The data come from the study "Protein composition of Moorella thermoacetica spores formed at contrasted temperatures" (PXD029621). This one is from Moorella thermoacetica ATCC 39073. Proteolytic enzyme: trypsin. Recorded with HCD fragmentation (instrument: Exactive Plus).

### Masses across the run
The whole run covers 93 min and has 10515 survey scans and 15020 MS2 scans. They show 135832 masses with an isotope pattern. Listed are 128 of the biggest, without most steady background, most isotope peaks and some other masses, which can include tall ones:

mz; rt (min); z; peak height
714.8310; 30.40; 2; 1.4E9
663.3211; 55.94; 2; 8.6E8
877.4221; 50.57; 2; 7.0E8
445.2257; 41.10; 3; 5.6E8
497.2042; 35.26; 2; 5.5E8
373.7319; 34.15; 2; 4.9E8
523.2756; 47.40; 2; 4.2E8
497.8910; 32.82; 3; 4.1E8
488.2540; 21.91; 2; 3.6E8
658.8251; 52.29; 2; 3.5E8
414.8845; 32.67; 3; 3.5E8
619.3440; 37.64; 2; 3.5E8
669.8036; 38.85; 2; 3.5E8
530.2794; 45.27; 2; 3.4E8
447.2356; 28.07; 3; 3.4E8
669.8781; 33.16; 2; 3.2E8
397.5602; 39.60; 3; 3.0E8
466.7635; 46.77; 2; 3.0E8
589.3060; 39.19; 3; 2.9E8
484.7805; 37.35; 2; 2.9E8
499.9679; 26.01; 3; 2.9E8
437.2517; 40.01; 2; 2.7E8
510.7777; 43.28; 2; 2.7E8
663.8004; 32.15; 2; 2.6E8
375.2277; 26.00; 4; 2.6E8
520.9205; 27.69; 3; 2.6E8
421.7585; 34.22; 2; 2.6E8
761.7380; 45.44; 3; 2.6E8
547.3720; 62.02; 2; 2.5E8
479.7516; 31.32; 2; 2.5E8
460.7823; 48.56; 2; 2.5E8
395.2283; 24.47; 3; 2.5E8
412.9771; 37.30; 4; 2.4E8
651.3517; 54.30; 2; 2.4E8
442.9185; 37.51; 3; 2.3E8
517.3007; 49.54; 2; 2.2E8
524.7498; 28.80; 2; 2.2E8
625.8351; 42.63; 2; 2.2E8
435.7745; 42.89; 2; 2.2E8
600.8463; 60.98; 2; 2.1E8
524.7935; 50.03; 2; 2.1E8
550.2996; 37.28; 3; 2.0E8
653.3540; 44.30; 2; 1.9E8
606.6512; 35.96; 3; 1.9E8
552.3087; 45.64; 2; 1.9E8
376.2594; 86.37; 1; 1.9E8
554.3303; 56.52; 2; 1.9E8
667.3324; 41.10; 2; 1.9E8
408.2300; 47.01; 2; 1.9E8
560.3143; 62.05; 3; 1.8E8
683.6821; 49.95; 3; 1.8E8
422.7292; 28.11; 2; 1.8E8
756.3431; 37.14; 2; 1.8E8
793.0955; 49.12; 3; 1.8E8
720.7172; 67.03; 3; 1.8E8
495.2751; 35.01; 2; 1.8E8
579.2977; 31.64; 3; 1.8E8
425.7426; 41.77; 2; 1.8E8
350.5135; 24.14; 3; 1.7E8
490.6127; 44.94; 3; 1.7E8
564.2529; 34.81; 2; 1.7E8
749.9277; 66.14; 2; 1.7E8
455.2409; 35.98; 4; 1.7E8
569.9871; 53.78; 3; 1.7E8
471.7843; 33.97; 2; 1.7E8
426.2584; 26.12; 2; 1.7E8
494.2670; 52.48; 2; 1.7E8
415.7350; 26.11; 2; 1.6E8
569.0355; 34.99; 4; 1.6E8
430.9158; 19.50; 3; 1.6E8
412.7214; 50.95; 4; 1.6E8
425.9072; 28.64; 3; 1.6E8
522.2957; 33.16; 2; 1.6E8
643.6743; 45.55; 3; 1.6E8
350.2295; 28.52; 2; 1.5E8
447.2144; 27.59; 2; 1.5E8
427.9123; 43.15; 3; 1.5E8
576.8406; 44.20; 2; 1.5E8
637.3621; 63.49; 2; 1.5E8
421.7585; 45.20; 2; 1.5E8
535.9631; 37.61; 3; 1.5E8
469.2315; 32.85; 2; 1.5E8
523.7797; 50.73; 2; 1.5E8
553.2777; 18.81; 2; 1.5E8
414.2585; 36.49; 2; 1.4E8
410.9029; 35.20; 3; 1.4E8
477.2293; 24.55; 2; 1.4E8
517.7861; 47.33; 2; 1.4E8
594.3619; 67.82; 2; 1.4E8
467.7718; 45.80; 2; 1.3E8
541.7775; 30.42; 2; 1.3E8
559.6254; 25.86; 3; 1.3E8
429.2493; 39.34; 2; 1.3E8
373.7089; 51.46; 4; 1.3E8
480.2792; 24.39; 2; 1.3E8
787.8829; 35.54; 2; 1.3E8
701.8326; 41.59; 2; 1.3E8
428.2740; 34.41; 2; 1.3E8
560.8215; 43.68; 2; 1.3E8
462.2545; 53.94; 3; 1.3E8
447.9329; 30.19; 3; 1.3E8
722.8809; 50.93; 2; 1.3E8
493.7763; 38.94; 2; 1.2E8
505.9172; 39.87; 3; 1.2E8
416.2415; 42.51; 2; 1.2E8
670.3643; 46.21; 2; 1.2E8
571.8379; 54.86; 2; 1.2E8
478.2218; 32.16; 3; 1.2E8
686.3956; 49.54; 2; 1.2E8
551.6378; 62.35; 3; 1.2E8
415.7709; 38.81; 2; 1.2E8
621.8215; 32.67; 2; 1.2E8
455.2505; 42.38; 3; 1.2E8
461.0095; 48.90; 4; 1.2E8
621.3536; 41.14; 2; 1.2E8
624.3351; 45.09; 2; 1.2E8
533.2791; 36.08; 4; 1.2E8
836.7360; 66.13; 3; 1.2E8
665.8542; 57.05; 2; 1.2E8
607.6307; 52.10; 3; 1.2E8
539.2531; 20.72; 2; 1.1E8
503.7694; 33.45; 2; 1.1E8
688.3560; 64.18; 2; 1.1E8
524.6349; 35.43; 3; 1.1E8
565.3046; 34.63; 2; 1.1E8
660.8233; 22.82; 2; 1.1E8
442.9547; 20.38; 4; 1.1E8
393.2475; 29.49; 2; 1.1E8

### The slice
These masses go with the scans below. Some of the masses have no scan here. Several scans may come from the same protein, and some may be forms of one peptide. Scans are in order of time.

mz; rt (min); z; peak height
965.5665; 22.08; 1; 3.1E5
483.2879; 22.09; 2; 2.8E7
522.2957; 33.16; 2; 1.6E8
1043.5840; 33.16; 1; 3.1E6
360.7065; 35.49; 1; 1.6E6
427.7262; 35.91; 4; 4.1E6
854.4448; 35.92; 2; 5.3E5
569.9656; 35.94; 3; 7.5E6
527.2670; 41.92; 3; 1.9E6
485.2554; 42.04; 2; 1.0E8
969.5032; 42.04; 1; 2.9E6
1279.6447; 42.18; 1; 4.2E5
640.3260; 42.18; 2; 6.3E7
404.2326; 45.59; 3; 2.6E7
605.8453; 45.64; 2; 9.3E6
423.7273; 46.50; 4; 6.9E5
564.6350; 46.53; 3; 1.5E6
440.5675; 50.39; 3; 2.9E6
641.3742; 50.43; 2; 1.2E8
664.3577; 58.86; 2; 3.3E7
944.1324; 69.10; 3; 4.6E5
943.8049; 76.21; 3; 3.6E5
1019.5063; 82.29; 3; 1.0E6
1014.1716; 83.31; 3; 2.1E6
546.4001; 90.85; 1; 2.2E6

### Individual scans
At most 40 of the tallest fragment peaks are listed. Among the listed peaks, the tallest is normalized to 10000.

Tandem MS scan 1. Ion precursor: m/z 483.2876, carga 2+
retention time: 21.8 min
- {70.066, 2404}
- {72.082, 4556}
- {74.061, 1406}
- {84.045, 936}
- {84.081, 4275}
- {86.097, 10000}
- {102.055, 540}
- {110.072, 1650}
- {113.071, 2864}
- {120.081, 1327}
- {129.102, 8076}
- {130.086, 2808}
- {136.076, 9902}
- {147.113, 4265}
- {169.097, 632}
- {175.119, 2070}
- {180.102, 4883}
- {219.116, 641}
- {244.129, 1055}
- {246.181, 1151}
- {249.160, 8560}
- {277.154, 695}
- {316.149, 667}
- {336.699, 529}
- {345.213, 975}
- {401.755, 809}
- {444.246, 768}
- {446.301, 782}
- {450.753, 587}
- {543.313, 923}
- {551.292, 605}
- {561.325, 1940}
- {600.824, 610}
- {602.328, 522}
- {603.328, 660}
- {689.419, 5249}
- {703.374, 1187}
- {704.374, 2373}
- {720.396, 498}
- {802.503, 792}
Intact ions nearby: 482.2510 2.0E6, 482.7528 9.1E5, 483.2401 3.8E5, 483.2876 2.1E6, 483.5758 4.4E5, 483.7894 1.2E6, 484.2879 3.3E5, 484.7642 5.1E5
Proposed peptide: YIKDSIVK
Reliability: secure
Interpreted peaks:
  72.082 Imm-V
  84.081 Imm-K-NH3
  86.097 Imm-L/I
  129.102 y_1-H2O
  130.086 y_1-NH3
  136.076 Imm-Y
  147.113 y_1
  244.129 int(KD)
  246.181 y_2
  249.160 a_2
  277.154 b_2
  316.149 int(DSI)
  336.699 y_6-NH3^2+
  345.213 y_6^2+
  401.755 y_7^2+
  444.246 int(IKDS)
  446.301 y_4
  543.313 y_5-H2O
  561.325 y_5
  689.419 y_6
  720.396 b_6
  802.503 y_7

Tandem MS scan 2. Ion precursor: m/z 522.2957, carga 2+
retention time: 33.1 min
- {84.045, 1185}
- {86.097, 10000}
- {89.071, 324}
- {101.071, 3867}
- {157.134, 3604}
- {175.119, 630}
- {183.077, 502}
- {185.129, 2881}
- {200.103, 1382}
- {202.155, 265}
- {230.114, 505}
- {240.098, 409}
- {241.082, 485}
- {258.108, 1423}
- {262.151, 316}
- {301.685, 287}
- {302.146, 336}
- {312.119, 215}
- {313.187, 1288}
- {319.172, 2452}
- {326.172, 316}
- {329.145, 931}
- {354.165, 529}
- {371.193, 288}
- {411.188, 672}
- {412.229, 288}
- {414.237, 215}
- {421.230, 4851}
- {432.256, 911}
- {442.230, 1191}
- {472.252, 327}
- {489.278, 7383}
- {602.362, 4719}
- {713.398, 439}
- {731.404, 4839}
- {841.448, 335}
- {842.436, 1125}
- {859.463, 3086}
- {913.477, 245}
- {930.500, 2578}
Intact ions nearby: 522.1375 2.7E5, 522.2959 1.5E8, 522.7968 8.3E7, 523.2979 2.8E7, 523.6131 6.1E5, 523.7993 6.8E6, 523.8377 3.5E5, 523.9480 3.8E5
Proposed peptide: IAQEIGLGSR
Reliability: secure
Interpreted peaks:
  84.045 Imm-E-H2O
  86.097 Imm-L/I
  101.071 Imm-Q
  157.134 a_2
  175.119 y_1
  185.129 b_2
  200.103 int(AQ)
  230.114 int(QE-CO)
  240.098 int(QE-H2O)
  258.108 int(QE)
  262.151 y_2
  301.685 y_6^2+
  302.146 y_3-NH3
  313.187 b_3
  319.172 y_3
  329.145 int(AQE)
  371.193 int(QEI)
  414.237 a_4
  421.230 y_8-H2O^2+
  432.256 y_4
  442.230 b_4
  472.252 y_5-NH3
  489.278 y_5
  602.362 y_6
  713.398 y_7-H2O
  731.404 y_7
  841.448 y_8-H2O
  842.436 y_8-NH3
  859.463 y_8
  913.477 y_9-NH3
  930.500 y_9

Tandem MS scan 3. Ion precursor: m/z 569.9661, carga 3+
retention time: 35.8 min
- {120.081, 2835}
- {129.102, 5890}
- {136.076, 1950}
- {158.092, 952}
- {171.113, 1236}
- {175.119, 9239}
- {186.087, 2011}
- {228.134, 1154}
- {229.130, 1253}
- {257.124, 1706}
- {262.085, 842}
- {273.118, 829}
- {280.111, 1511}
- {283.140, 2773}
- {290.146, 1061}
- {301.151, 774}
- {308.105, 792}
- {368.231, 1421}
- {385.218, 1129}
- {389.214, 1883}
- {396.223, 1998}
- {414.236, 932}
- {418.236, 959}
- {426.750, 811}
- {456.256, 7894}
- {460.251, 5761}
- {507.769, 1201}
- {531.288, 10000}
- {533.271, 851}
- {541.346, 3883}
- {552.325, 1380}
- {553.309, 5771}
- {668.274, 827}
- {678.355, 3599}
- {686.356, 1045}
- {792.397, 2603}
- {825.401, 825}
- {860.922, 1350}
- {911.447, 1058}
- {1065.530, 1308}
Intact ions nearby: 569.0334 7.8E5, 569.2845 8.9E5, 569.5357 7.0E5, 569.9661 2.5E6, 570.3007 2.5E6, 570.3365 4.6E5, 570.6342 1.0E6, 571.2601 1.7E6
Proposed peptide: KGDKILNM(ox)NFAAVDR
Reliability: secure
Interpreted peaks:
  120.081 Imm-F
  158.092 y_1-NH3
  171.113 int(AV)
  175.119 y_1
  228.134 int(LN)
  262.085 int(NM(ox))
  273.118 y_2-NH3
  283.140 b_3-H2O
  290.146 y_2
  301.151 b_3
  389.214 y_3
  414.236 int(GDKI)
  460.251 y_4
  531.288 y_5
  678.355 y_6
  792.397 y_7

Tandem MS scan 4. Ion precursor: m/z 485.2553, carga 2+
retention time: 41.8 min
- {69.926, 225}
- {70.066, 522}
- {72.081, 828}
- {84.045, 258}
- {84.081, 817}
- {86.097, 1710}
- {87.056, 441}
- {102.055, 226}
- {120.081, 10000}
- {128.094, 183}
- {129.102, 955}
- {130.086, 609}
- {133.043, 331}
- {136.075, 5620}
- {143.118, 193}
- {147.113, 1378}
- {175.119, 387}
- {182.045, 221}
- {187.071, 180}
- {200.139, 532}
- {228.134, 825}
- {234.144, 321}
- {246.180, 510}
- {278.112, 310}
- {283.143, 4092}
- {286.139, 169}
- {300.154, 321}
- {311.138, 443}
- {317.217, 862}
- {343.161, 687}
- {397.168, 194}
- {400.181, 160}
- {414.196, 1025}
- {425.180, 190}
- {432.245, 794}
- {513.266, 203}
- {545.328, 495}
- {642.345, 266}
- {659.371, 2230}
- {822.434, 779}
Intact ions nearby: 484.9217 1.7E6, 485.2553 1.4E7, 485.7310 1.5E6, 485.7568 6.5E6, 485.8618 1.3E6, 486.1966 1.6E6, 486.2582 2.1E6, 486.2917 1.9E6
Proposed peptide: FYNIDAVK
Reliability: secure
Interpreted peaks:
  72.081 Imm-V
  84.081 Imm-K-NH3
  86.097 Imm-L/I
  87.056 Imm-N
  120.081 Imm-F
  129.102 y_1-H2O
  130.086 y_1-NH3
  136.075 Imm-Y
  147.113 y_1
  187.071 int(DA)
  200.139 int(NI-CO)
  228.134 int(NI)
  246.180 y_2
  278.112 int(YN)
  283.143 a_2
  286.139 int(DAV)
  300.154 int(IDA)
  311.138 b_2
  317.217 y_3
  343.161 int(NID)
  414.196 int(NIDA)
  425.180 b_3
  432.245 y_4
  545.328 y_5
  642.345 y_6-NH3
  659.371 y_6
  822.434 y_7

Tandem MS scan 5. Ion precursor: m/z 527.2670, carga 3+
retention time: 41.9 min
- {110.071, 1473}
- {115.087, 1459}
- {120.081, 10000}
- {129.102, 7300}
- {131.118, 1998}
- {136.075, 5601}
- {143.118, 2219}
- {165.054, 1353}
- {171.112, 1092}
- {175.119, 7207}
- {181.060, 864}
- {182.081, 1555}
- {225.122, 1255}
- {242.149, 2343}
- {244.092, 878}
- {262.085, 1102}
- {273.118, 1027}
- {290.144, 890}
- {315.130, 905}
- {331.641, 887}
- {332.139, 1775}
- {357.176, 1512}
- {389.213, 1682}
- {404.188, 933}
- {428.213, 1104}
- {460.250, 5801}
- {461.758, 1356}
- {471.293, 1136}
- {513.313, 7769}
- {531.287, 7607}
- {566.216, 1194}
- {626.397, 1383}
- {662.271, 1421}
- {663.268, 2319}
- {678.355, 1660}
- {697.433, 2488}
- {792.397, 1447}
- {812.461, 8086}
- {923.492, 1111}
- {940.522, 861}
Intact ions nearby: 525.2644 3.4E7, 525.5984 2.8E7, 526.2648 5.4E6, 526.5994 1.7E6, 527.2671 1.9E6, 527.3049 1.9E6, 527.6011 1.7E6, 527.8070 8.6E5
Against scan 3, this peptide measures about 128.10 Da lighter. Recurring here: that scan's y_1, y_2, y_3, y_4, y_5, y_6 and y_7.
Proposed peptide: GDKILNM(ox)NFAAVDR
Reliability: secure
Interpreted peaks:
  120.081 Imm-F
  175.119 y_1
  242.149 int(AAV)
  273.118 y_2-NH3
  290.144 y_2
  357.176 int(AAVD)
  389.213 y_3
  404.188 int(NFAA)
  460.250 y_4
  531.287 y_5
  678.355 y_6
  792.397 y_7

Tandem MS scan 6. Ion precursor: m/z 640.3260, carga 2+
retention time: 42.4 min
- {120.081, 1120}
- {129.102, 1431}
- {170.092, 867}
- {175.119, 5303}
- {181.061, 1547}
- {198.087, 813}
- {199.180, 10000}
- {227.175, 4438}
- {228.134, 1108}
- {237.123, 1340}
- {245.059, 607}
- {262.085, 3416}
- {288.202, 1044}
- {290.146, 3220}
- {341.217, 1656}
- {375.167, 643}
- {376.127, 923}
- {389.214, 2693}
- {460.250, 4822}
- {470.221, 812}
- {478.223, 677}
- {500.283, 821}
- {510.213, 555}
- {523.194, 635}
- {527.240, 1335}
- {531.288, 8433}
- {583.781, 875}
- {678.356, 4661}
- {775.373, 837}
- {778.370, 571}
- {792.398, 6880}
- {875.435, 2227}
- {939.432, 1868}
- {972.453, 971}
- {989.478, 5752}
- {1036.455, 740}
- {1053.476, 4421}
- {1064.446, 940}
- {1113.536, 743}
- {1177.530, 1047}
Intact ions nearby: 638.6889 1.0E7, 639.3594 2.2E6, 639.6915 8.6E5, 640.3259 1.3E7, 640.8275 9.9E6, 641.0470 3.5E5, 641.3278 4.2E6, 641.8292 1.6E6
Against scan 5, this peptide measures about 300.14 Da lighter. Shared peaks include that scan's y_1, y_2, y_3, y_4, y_5, y_6 and y_7.
Proposed peptide: ILNM(ox)NFAAVDR
Reliability: secure
Interpreted peaks:
  120.081 Imm-F
  175.119 y_1
  199.180 a_2
  227.175 b_2
  228.134 int(LN)
  262.085 int(NM(ox))
  290.146 y_2
  341.217 b_3
  375.167 int(LNM(ox))
  376.127 int(NM(ox)N)
  389.214 y_3
  460.250 y_4
  470.221 y_8^2+
  523.194 int(NM(ox)NF)
  527.240 y_9^2+
  531.288 y_5
  583.781 y_10^2+
  678.356 y_6
  775.373 y_7-NH3
  792.398 y_7
  875.435 y_8-CH4SO
  939.432 y_8
  989.478 y_9-CH4SO
  1036.455 y_9-NH3
  1053.476 y_9

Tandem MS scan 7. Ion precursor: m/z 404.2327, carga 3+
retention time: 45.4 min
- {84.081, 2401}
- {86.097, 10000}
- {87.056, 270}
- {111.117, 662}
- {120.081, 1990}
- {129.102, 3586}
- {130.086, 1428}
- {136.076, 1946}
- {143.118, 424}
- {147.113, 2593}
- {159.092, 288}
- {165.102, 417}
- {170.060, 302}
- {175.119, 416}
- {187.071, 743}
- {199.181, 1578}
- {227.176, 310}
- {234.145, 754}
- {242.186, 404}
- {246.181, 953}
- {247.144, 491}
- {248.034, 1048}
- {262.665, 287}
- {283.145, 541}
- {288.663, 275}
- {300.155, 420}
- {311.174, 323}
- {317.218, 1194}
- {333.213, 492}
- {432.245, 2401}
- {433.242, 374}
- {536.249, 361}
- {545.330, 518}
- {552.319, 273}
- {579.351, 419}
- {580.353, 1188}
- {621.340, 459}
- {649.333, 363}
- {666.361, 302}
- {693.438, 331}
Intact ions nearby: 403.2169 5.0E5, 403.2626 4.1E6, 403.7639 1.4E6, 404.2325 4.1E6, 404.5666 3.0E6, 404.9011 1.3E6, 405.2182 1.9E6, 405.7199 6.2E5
Against scan 4, this peptide measures about 241.18 Da heavier. Shared peaks include scan 4's y_1, y_2, y_3, y_4 and y_5. Moved by the same mass: that scan's b_2 to 552.319 (b_4 here), b_3 to 666.361 (b_5 here).
Proposed peptide: LKFYNIDAVK
Reliability: secure
Interpreted peaks:
  84.081 Imm-K-NH3
  86.097 Imm-L/I
  87.056 Imm-N
  120.081 Imm-F
  129.102 y_1-H2O
  130.086 y_1-NH3
  136.076 Imm-Y
  147.113 y_1
  187.071 int(DA)
  242.186 b_2
  246.181 y_2
  300.155 int(IDA)
  317.218 y_3
  432.245 y_4
  545.330 y_5
  552.319 b_4
  649.333 b_5-NH3
  666.361 b_5

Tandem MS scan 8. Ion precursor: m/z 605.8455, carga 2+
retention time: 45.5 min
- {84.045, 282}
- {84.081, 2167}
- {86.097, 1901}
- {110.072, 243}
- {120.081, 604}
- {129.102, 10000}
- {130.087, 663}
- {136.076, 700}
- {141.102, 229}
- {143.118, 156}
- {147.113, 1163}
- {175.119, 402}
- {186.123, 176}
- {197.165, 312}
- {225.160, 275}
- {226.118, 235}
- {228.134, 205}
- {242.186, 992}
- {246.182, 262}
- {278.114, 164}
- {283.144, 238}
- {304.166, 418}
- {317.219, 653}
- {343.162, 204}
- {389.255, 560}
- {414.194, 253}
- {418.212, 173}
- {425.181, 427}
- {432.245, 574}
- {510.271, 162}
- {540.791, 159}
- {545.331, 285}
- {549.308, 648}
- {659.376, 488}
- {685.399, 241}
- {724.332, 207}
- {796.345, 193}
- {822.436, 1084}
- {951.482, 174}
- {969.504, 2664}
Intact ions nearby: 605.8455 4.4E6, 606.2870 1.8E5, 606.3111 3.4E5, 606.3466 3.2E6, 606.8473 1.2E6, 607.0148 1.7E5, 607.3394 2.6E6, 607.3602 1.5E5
The same neutral mass as scan 7, at another charge and at about the same time. Shared peaks include scan 7's b_2, y_1, y_2, y_3, y_4 and y_5.
Proposed peptide: LKFYNIDAVK
Reliability: secure
Interpreted peaks:
  84.081 Imm-K-NH3
  86.097 Imm-L/I
  120.081 Imm-F
  129.102 y_1-H2O
  130.087 y_1-NH3
  136.076 Imm-Y
  147.113 y_1
  225.160 b_2-NH3
  228.134 int(NI)
  242.186 b_2
  246.182 y_2
  278.114 int(YN)
  317.219 y_3
  343.162 int(NID)
  389.255 b_3
  425.181 int(FYN)
  432.245 y_4
  540.791 y_9-NH3^2+
  545.331 y_5
  549.308 y_9^2+
  659.376 y_6
  822.436 y_7
  969.504 y_8

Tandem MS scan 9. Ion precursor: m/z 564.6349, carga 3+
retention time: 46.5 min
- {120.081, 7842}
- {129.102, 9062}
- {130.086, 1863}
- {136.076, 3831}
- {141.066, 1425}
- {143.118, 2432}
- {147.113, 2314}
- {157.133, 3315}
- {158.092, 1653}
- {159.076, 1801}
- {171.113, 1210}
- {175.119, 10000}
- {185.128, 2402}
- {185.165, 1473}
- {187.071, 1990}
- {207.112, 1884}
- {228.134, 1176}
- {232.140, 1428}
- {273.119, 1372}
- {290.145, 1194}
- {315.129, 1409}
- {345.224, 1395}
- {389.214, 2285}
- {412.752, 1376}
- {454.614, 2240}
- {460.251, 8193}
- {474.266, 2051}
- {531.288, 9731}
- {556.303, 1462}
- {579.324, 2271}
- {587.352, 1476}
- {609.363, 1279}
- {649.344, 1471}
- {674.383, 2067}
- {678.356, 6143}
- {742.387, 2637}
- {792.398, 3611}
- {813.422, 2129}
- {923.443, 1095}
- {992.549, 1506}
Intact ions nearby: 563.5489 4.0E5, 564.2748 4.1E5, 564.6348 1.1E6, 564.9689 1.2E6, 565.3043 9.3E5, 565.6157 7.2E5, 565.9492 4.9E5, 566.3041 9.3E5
Compared with scan 3, this peptide measures about 15.99 Da lighter. Recurring here: scan 3's y_1, y_2, y_3, y_4, y_5, y_6 and y_7.
Proposed peptide: KGDKILNMNFAAVDR
Reliability: secure
Interpreted peaks:
  120.081 Imm-F
  143.118 int(AV-CO)
  158.092 y_1-NH3
  171.113 int(AV)
  175.119 y_1
  228.134 int(LN)
  273.119 y_2-NH3
  290.145 y_2
  389.214 y_3
  460.251 y_4
  531.288 y_5
  678.356 y_6
  792.398 y_7
  923.443 y_8

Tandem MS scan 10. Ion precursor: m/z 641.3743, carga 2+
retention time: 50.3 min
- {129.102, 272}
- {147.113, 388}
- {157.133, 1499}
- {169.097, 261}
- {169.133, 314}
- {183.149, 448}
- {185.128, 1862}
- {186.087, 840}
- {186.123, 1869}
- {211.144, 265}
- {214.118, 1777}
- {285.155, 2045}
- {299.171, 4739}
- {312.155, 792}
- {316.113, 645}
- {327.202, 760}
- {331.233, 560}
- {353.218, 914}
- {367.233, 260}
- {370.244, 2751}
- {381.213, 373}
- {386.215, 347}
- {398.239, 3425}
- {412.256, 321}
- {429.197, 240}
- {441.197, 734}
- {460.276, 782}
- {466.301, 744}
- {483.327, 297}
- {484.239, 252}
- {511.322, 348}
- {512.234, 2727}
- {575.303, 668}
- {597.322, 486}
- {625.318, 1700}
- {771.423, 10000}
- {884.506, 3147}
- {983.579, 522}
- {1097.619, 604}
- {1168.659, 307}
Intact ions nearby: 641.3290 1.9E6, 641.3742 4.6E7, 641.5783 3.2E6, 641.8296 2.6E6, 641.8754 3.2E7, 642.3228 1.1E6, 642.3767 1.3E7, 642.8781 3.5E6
Proposed peptide: IANVIPVDEAIK
Reliability: secure
Interpreted peaks:
  129.102 y_1-H2O
  147.113 y_1
  157.133 a_2
  183.149 int(IP-CO)
  185.128 b_2
  186.087 int(AN)
  186.123 int(NV-CO)
  211.144 int(IP)
  214.118 int(NV)
  285.155 int(ANV)
  299.171 b_3
  312.155 int(PVD)
  316.113 int(DEA)
  327.202 int(NVI)
  331.233 y_3
  370.244 a_4
  381.213 b_4-NH3
  386.215 y_7^2+
  398.239 b_4
  429.197 int(DEAI)
  441.197 int(PVDE)
  460.276 y_4
  483.327 a_5
  511.322 b_5
  512.234 int(PVDEA)
  575.303 y_5
  625.318 int(PVDEAI)
  771.423 y_7
  884.506 y_8
  983.579 y_9
  1097.619 y_10
  1168.659 y_11

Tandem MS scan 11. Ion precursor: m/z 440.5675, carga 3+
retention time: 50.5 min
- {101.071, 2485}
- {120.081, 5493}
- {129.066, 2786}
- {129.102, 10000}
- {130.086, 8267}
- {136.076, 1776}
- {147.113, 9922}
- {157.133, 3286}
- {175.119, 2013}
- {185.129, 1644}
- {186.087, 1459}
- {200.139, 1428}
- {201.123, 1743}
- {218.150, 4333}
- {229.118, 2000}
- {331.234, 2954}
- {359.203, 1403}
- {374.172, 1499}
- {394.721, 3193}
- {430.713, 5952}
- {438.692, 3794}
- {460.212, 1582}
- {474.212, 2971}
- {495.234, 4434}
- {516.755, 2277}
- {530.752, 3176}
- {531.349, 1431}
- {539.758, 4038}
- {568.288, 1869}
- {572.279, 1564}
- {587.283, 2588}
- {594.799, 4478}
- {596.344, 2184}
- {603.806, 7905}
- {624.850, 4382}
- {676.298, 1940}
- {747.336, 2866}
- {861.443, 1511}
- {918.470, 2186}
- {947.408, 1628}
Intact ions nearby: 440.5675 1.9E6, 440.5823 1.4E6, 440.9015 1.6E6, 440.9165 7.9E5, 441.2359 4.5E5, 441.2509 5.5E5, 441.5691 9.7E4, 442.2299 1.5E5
Proposed peptide: IANVIPVDEAIK with a calcium ion in place of two protons (+37.947 Da) (unlocalised)
Reliability: outside chance
Interpreted peaks:
  129.102 y_1-H2O
  130.086 y_1-NH3
  147.113 y_1
  157.133 a_2
  185.129 b_2
  331.234 y_3
  568.288 y_10^2+
  594.799 y_11-H2O^2+
  603.806 y_11^2+

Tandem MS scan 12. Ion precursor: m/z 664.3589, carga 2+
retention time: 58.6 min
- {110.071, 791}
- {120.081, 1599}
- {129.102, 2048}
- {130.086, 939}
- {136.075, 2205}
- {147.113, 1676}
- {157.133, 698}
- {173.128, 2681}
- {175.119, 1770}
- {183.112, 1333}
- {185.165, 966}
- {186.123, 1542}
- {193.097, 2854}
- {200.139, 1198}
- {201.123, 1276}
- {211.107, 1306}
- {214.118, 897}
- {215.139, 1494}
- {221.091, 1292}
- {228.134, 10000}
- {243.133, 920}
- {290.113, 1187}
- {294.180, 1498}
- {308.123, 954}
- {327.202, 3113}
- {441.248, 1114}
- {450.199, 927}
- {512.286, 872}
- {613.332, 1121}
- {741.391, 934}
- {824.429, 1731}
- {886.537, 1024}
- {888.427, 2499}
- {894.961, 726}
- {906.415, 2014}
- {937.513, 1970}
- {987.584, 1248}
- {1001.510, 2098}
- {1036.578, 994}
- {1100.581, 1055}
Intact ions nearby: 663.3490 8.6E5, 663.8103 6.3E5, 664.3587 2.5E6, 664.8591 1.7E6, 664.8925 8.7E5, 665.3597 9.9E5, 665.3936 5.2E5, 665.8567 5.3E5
Proposed peptide: INVIM(ox)QTAFFK
Reliability: secure
Interpreted peaks:
  120.081 Imm-F
  129.102 y_1-H2O
  130.086 y_1-NH3
  147.113 y_1
  186.123 int(NV-CO)
  200.139 a_2
  211.107 b_2-NH3
  214.118 int(NV)
  228.134 b_2
  294.180 y_2
  327.202 b_3
  441.248 y_3
  512.286 y_4
  613.332 y_5
  741.391 y_6
  824.429 y_7-CH4SO
  888.427 y_7
  937.513 y_8-CH4SO
  1001.510 y_8
  1036.578 y_9-CH4SO
  1100.581 y_9

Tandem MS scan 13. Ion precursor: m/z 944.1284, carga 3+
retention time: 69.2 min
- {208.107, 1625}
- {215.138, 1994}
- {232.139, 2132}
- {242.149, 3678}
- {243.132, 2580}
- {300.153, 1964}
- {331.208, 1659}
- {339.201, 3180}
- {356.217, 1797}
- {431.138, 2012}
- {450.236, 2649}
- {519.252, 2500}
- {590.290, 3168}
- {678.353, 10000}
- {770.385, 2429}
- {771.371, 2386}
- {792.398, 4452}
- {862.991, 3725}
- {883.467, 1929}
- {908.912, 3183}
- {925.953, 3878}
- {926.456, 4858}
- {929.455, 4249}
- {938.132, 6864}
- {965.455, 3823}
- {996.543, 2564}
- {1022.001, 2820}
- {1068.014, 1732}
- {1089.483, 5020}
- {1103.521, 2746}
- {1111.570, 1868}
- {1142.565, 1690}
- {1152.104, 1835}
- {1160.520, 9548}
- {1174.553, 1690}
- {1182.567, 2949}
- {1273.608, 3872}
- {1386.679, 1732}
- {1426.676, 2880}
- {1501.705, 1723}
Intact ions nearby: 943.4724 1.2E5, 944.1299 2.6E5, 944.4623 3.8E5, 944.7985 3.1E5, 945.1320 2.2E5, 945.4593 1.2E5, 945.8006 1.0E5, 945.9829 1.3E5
Proposed peptide: QPIQSAYLIDQ(deam)ADLIAC(cam)HNPSYVGR
Reliability: probable
Interpreted peaks:
  208.107 b_2-H2O
  232.139 y_2
  242.149 int(IQ)
  300.153 int(ADL)
  331.208 y_3
  339.201 b_3
  431.138 int(DQ(deam)AD)
  450.236 b_4-NH3
  678.353 y_6
  770.385 b_7-H2O
  771.371 b_7-NH3
  792.398 y_7
  883.467 b_8-H2O
  908.912 y_16^2+
  929.455 y_8
  938.132 parent-H2O^3+
  965.455 y_17^2+
  996.543 b_9-H2O
  1022.001 y_18^2+
  1068.014 b_19-H2O^2+
  1089.483 y_9
  1103.521 y_19^2+
  1111.570 b_10-H2O
  1160.520 y_10
  1182.567 y_21^2+
  1273.608 y_11
  1386.679 y_12
  1426.676 b_13-H2O
  1501.705 y_13

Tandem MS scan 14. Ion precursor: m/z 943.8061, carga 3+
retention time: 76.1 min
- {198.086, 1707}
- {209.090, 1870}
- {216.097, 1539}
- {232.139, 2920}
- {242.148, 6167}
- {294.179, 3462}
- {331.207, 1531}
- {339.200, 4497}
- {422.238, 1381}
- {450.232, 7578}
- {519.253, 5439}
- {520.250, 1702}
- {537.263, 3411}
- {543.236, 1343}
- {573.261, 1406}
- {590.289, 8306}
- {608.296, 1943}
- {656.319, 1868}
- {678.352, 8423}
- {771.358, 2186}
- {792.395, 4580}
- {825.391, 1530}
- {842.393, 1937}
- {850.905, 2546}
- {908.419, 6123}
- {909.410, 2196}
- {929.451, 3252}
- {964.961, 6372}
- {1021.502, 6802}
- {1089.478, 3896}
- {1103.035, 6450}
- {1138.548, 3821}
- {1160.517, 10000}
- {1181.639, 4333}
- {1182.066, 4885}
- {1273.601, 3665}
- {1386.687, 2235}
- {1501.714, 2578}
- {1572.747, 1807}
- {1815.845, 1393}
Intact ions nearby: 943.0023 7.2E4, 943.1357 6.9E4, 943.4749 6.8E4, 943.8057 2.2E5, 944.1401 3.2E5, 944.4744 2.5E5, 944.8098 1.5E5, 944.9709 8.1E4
Relative to scan 13, the neutral mass is about 0.97 Da lighter. The peaks in common include scan 13's y_6, y_7, y_8, y_9, y_10, y_11, y_12 and y_13. Shifted by that mass, divided by the ion's charge: scan 13's y_16^2+ to 908.419, y_17^2+ to 964.961, y_18^2+ to 1021.502, y_19^2+ to 1103.035, y_21^2+ to 1182.066.
Proposed peptide: QPIQSAYLIDQADLIAC(cam)HNPSYVGR
Reliability: secure
Interpreted peaks:
  198.086 int(QS-H2O)
  209.090 b_2-NH3
  216.097 int(QS)
  232.139 y_2
  242.148 int(IQ)
  331.207 y_3
  339.200 b_3
  450.232 b_4-NH3
  537.263 b_5-NH3
  608.296 b_6-NH3
  678.352 y_6
  771.358 b_7-NH3
  792.395 y_7
  842.393 y_15-NH3^2+
  850.905 y_15^2+
  908.419 y_16^2+
  929.451 y_8
  964.961 y_17^2+
  1021.502 y_18^2+
  1089.478 y_9
  1103.035 y_19^2+
  1138.548 y_20^2+
  1160.517 y_10
  1182.066 y_21^2+
  1273.601 y_11
  1386.687 y_12
  1501.714 y_13
  1572.747 y_14
  1815.845 y_16

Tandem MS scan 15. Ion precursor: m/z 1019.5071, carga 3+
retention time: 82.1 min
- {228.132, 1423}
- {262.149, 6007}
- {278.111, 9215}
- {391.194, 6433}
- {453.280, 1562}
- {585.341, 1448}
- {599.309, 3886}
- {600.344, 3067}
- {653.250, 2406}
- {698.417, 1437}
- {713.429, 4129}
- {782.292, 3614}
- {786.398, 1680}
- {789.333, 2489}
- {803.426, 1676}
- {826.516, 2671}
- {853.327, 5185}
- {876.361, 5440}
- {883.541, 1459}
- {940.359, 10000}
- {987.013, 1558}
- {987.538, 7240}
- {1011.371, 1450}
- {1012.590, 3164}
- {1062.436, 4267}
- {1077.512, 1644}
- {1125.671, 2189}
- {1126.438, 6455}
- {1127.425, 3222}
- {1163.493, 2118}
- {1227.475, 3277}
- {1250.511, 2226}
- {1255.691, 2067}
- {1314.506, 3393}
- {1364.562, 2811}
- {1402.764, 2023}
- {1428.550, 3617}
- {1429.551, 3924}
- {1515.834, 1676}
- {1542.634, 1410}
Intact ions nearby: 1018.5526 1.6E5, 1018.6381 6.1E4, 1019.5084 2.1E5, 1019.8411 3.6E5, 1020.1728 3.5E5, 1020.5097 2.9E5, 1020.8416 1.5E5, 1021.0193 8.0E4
Proposed peptide: YNLLEGIKPGGIFLLNSTWSAEEM(ox)DSR
Reliability: secure
Interpreted peaks:
  228.132 int(NL)
  262.149 y_2
  278.111 b_2
  391.194 b_3
  653.250 y_5
  782.292 y_6
  786.398 b_7-NH3
  789.333 y_7-CH4SO
  803.426 b_7
  853.327 y_7
  876.361 y_8-CH4SO
  940.359 y_8
  1062.436 y_9-CH4SO
  1126.438 y_9
  1163.493 y_10-CH4SO
  1227.475 y_10
  1250.511 y_11-CH4SO
  1255.691 b_12
  1314.506 y_11
  1364.562 y_12-CH4SO
  1402.764 b_13
  1428.550 y_12
  1429.551 y_12 iso1
  1515.834 b_14

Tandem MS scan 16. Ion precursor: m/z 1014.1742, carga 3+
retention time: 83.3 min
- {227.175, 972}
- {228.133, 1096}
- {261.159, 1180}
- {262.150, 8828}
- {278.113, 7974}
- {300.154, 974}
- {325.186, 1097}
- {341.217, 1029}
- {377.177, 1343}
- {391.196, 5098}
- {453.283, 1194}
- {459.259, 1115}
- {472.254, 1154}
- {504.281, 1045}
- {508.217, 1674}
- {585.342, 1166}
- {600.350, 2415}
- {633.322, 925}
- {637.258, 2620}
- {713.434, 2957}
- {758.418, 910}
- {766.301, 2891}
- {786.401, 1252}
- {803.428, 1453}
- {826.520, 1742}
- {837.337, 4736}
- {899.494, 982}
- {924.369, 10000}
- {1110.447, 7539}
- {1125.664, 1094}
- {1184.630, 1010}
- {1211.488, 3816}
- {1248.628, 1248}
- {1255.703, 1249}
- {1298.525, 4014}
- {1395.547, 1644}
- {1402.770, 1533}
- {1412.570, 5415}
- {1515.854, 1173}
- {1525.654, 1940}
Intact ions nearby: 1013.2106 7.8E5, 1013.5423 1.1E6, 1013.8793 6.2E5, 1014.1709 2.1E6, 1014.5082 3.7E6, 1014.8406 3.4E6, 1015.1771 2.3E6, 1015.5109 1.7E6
Relative to scan 15, this peptide measures about 16.00 Da lighter. Recurring here: scan 15's b_2, b_3, b_7, b_12, b_13, b_14 and y_2. Moved by the same mass: scan 15's y_5 to 637.258, y_6 to 766.301, y_7 to 837.337, y_8 to 924.369, y_9 to 1110.447.
Proposed peptide: YNLLEGIKPGGIFLLNSTWSAEEMDSR
Reliability: secure
Interpreted peaks:
  227.175 int(LL)
  228.133 int(NL)
  261.159 int(IF)
  262.150 y_2
  278.113 b_2
  300.154 int(LEG)
  325.186 int(PGGI)
  341.217 int(NLL)
  377.177 y_3
  391.196 b_3
  472.254 int(PGGIF)
  504.281 b_4
  508.217 y_4
  585.342 int(PGGIFL)
  633.322 b_5
  637.258 y_5
  766.301 y_6
  786.401 b_7-NH3
  803.428 b_7
  837.337 y_7
  924.369 y_8
  1110.447 y_9
  1211.488 y_10
  1255.703 b_12
  1298.525 y_11
  1395.547 y_12-NH3
  1402.770 b_13
  1412.570 y_12
  1515.854 b_14
  1525.654 y_13

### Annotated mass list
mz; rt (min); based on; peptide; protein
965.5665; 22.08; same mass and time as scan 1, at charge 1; YIKDSIVK; Moth_0064
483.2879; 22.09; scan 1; YIKDSIVK; Moth_0064
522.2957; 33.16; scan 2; IAQEIGLGSR; Moth_0064
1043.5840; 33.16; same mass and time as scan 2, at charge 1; IAQEIGLGSR; Moth_0064
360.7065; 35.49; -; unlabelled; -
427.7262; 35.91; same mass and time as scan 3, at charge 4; KGDKILNM(ox)NFAAVDR; Moth_0064
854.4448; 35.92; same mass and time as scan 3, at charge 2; KGDKILNM(ox)NFAAVDR; Moth_0064
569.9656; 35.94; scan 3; KGDKILNM(ox)NFAAVDR; Moth_0064
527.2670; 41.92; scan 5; GDKILNM(ox)NFAAVDR; Moth_0064
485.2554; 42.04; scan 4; FYNIDAVK; Moth_0064
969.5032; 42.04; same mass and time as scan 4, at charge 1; FYNIDAVK; Moth_0064
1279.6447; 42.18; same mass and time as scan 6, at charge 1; ILNM(ox)NFAAVDR; Moth_0064
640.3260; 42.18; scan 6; ILNM(ox)NFAAVDR; Moth_0064
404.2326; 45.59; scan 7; LKFYNIDAVK; Moth_0064
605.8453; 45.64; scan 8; LKFYNIDAVK; Moth_0064
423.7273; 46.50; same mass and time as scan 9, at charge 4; KGDKILNMNFAAVDR; Moth_0064
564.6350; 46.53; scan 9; KGDKILNMNFAAVDR; Moth_0064
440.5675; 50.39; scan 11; IANVIPVDEAIK and a calcium ion in place of two protons (+37.947 Da), position not fixed by the fragments (only a guess); Moth_0064, if the peptide is right
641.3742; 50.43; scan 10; IANVIPVDEAIK; Moth_0064
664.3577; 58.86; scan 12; INVIM(ox)QTAFFK; Moth_0064
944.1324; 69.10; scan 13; QPIQSAYLIDQ(deam)ADLIAC(cam)HNPSYVGR; Moth_0064
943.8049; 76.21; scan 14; QPIQSAYLIDQADLIAC(cam)HNPSYVGR; Moth_0064
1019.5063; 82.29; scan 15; YNLLEGIKPGGIFLLNSTWSAEEM(ox)DSR; Moth_0064
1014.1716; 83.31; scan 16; YNLLEGIKPGGIFLLNSTWSAEEMDSR; Moth_0064
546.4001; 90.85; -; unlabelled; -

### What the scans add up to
- Scans 1, 2, 3, 4, 5, 6, 7, 8, 9, 10, 12, 13, 14, 15 and 16: 11 peptides of Pyruvate:ferredoxin oxidoreductase (Moth_0064, Q2RMD6). These scans cover residues 470-521, 535-585 and 590-604 of its 1171 residues. Scan 11 may belong here too.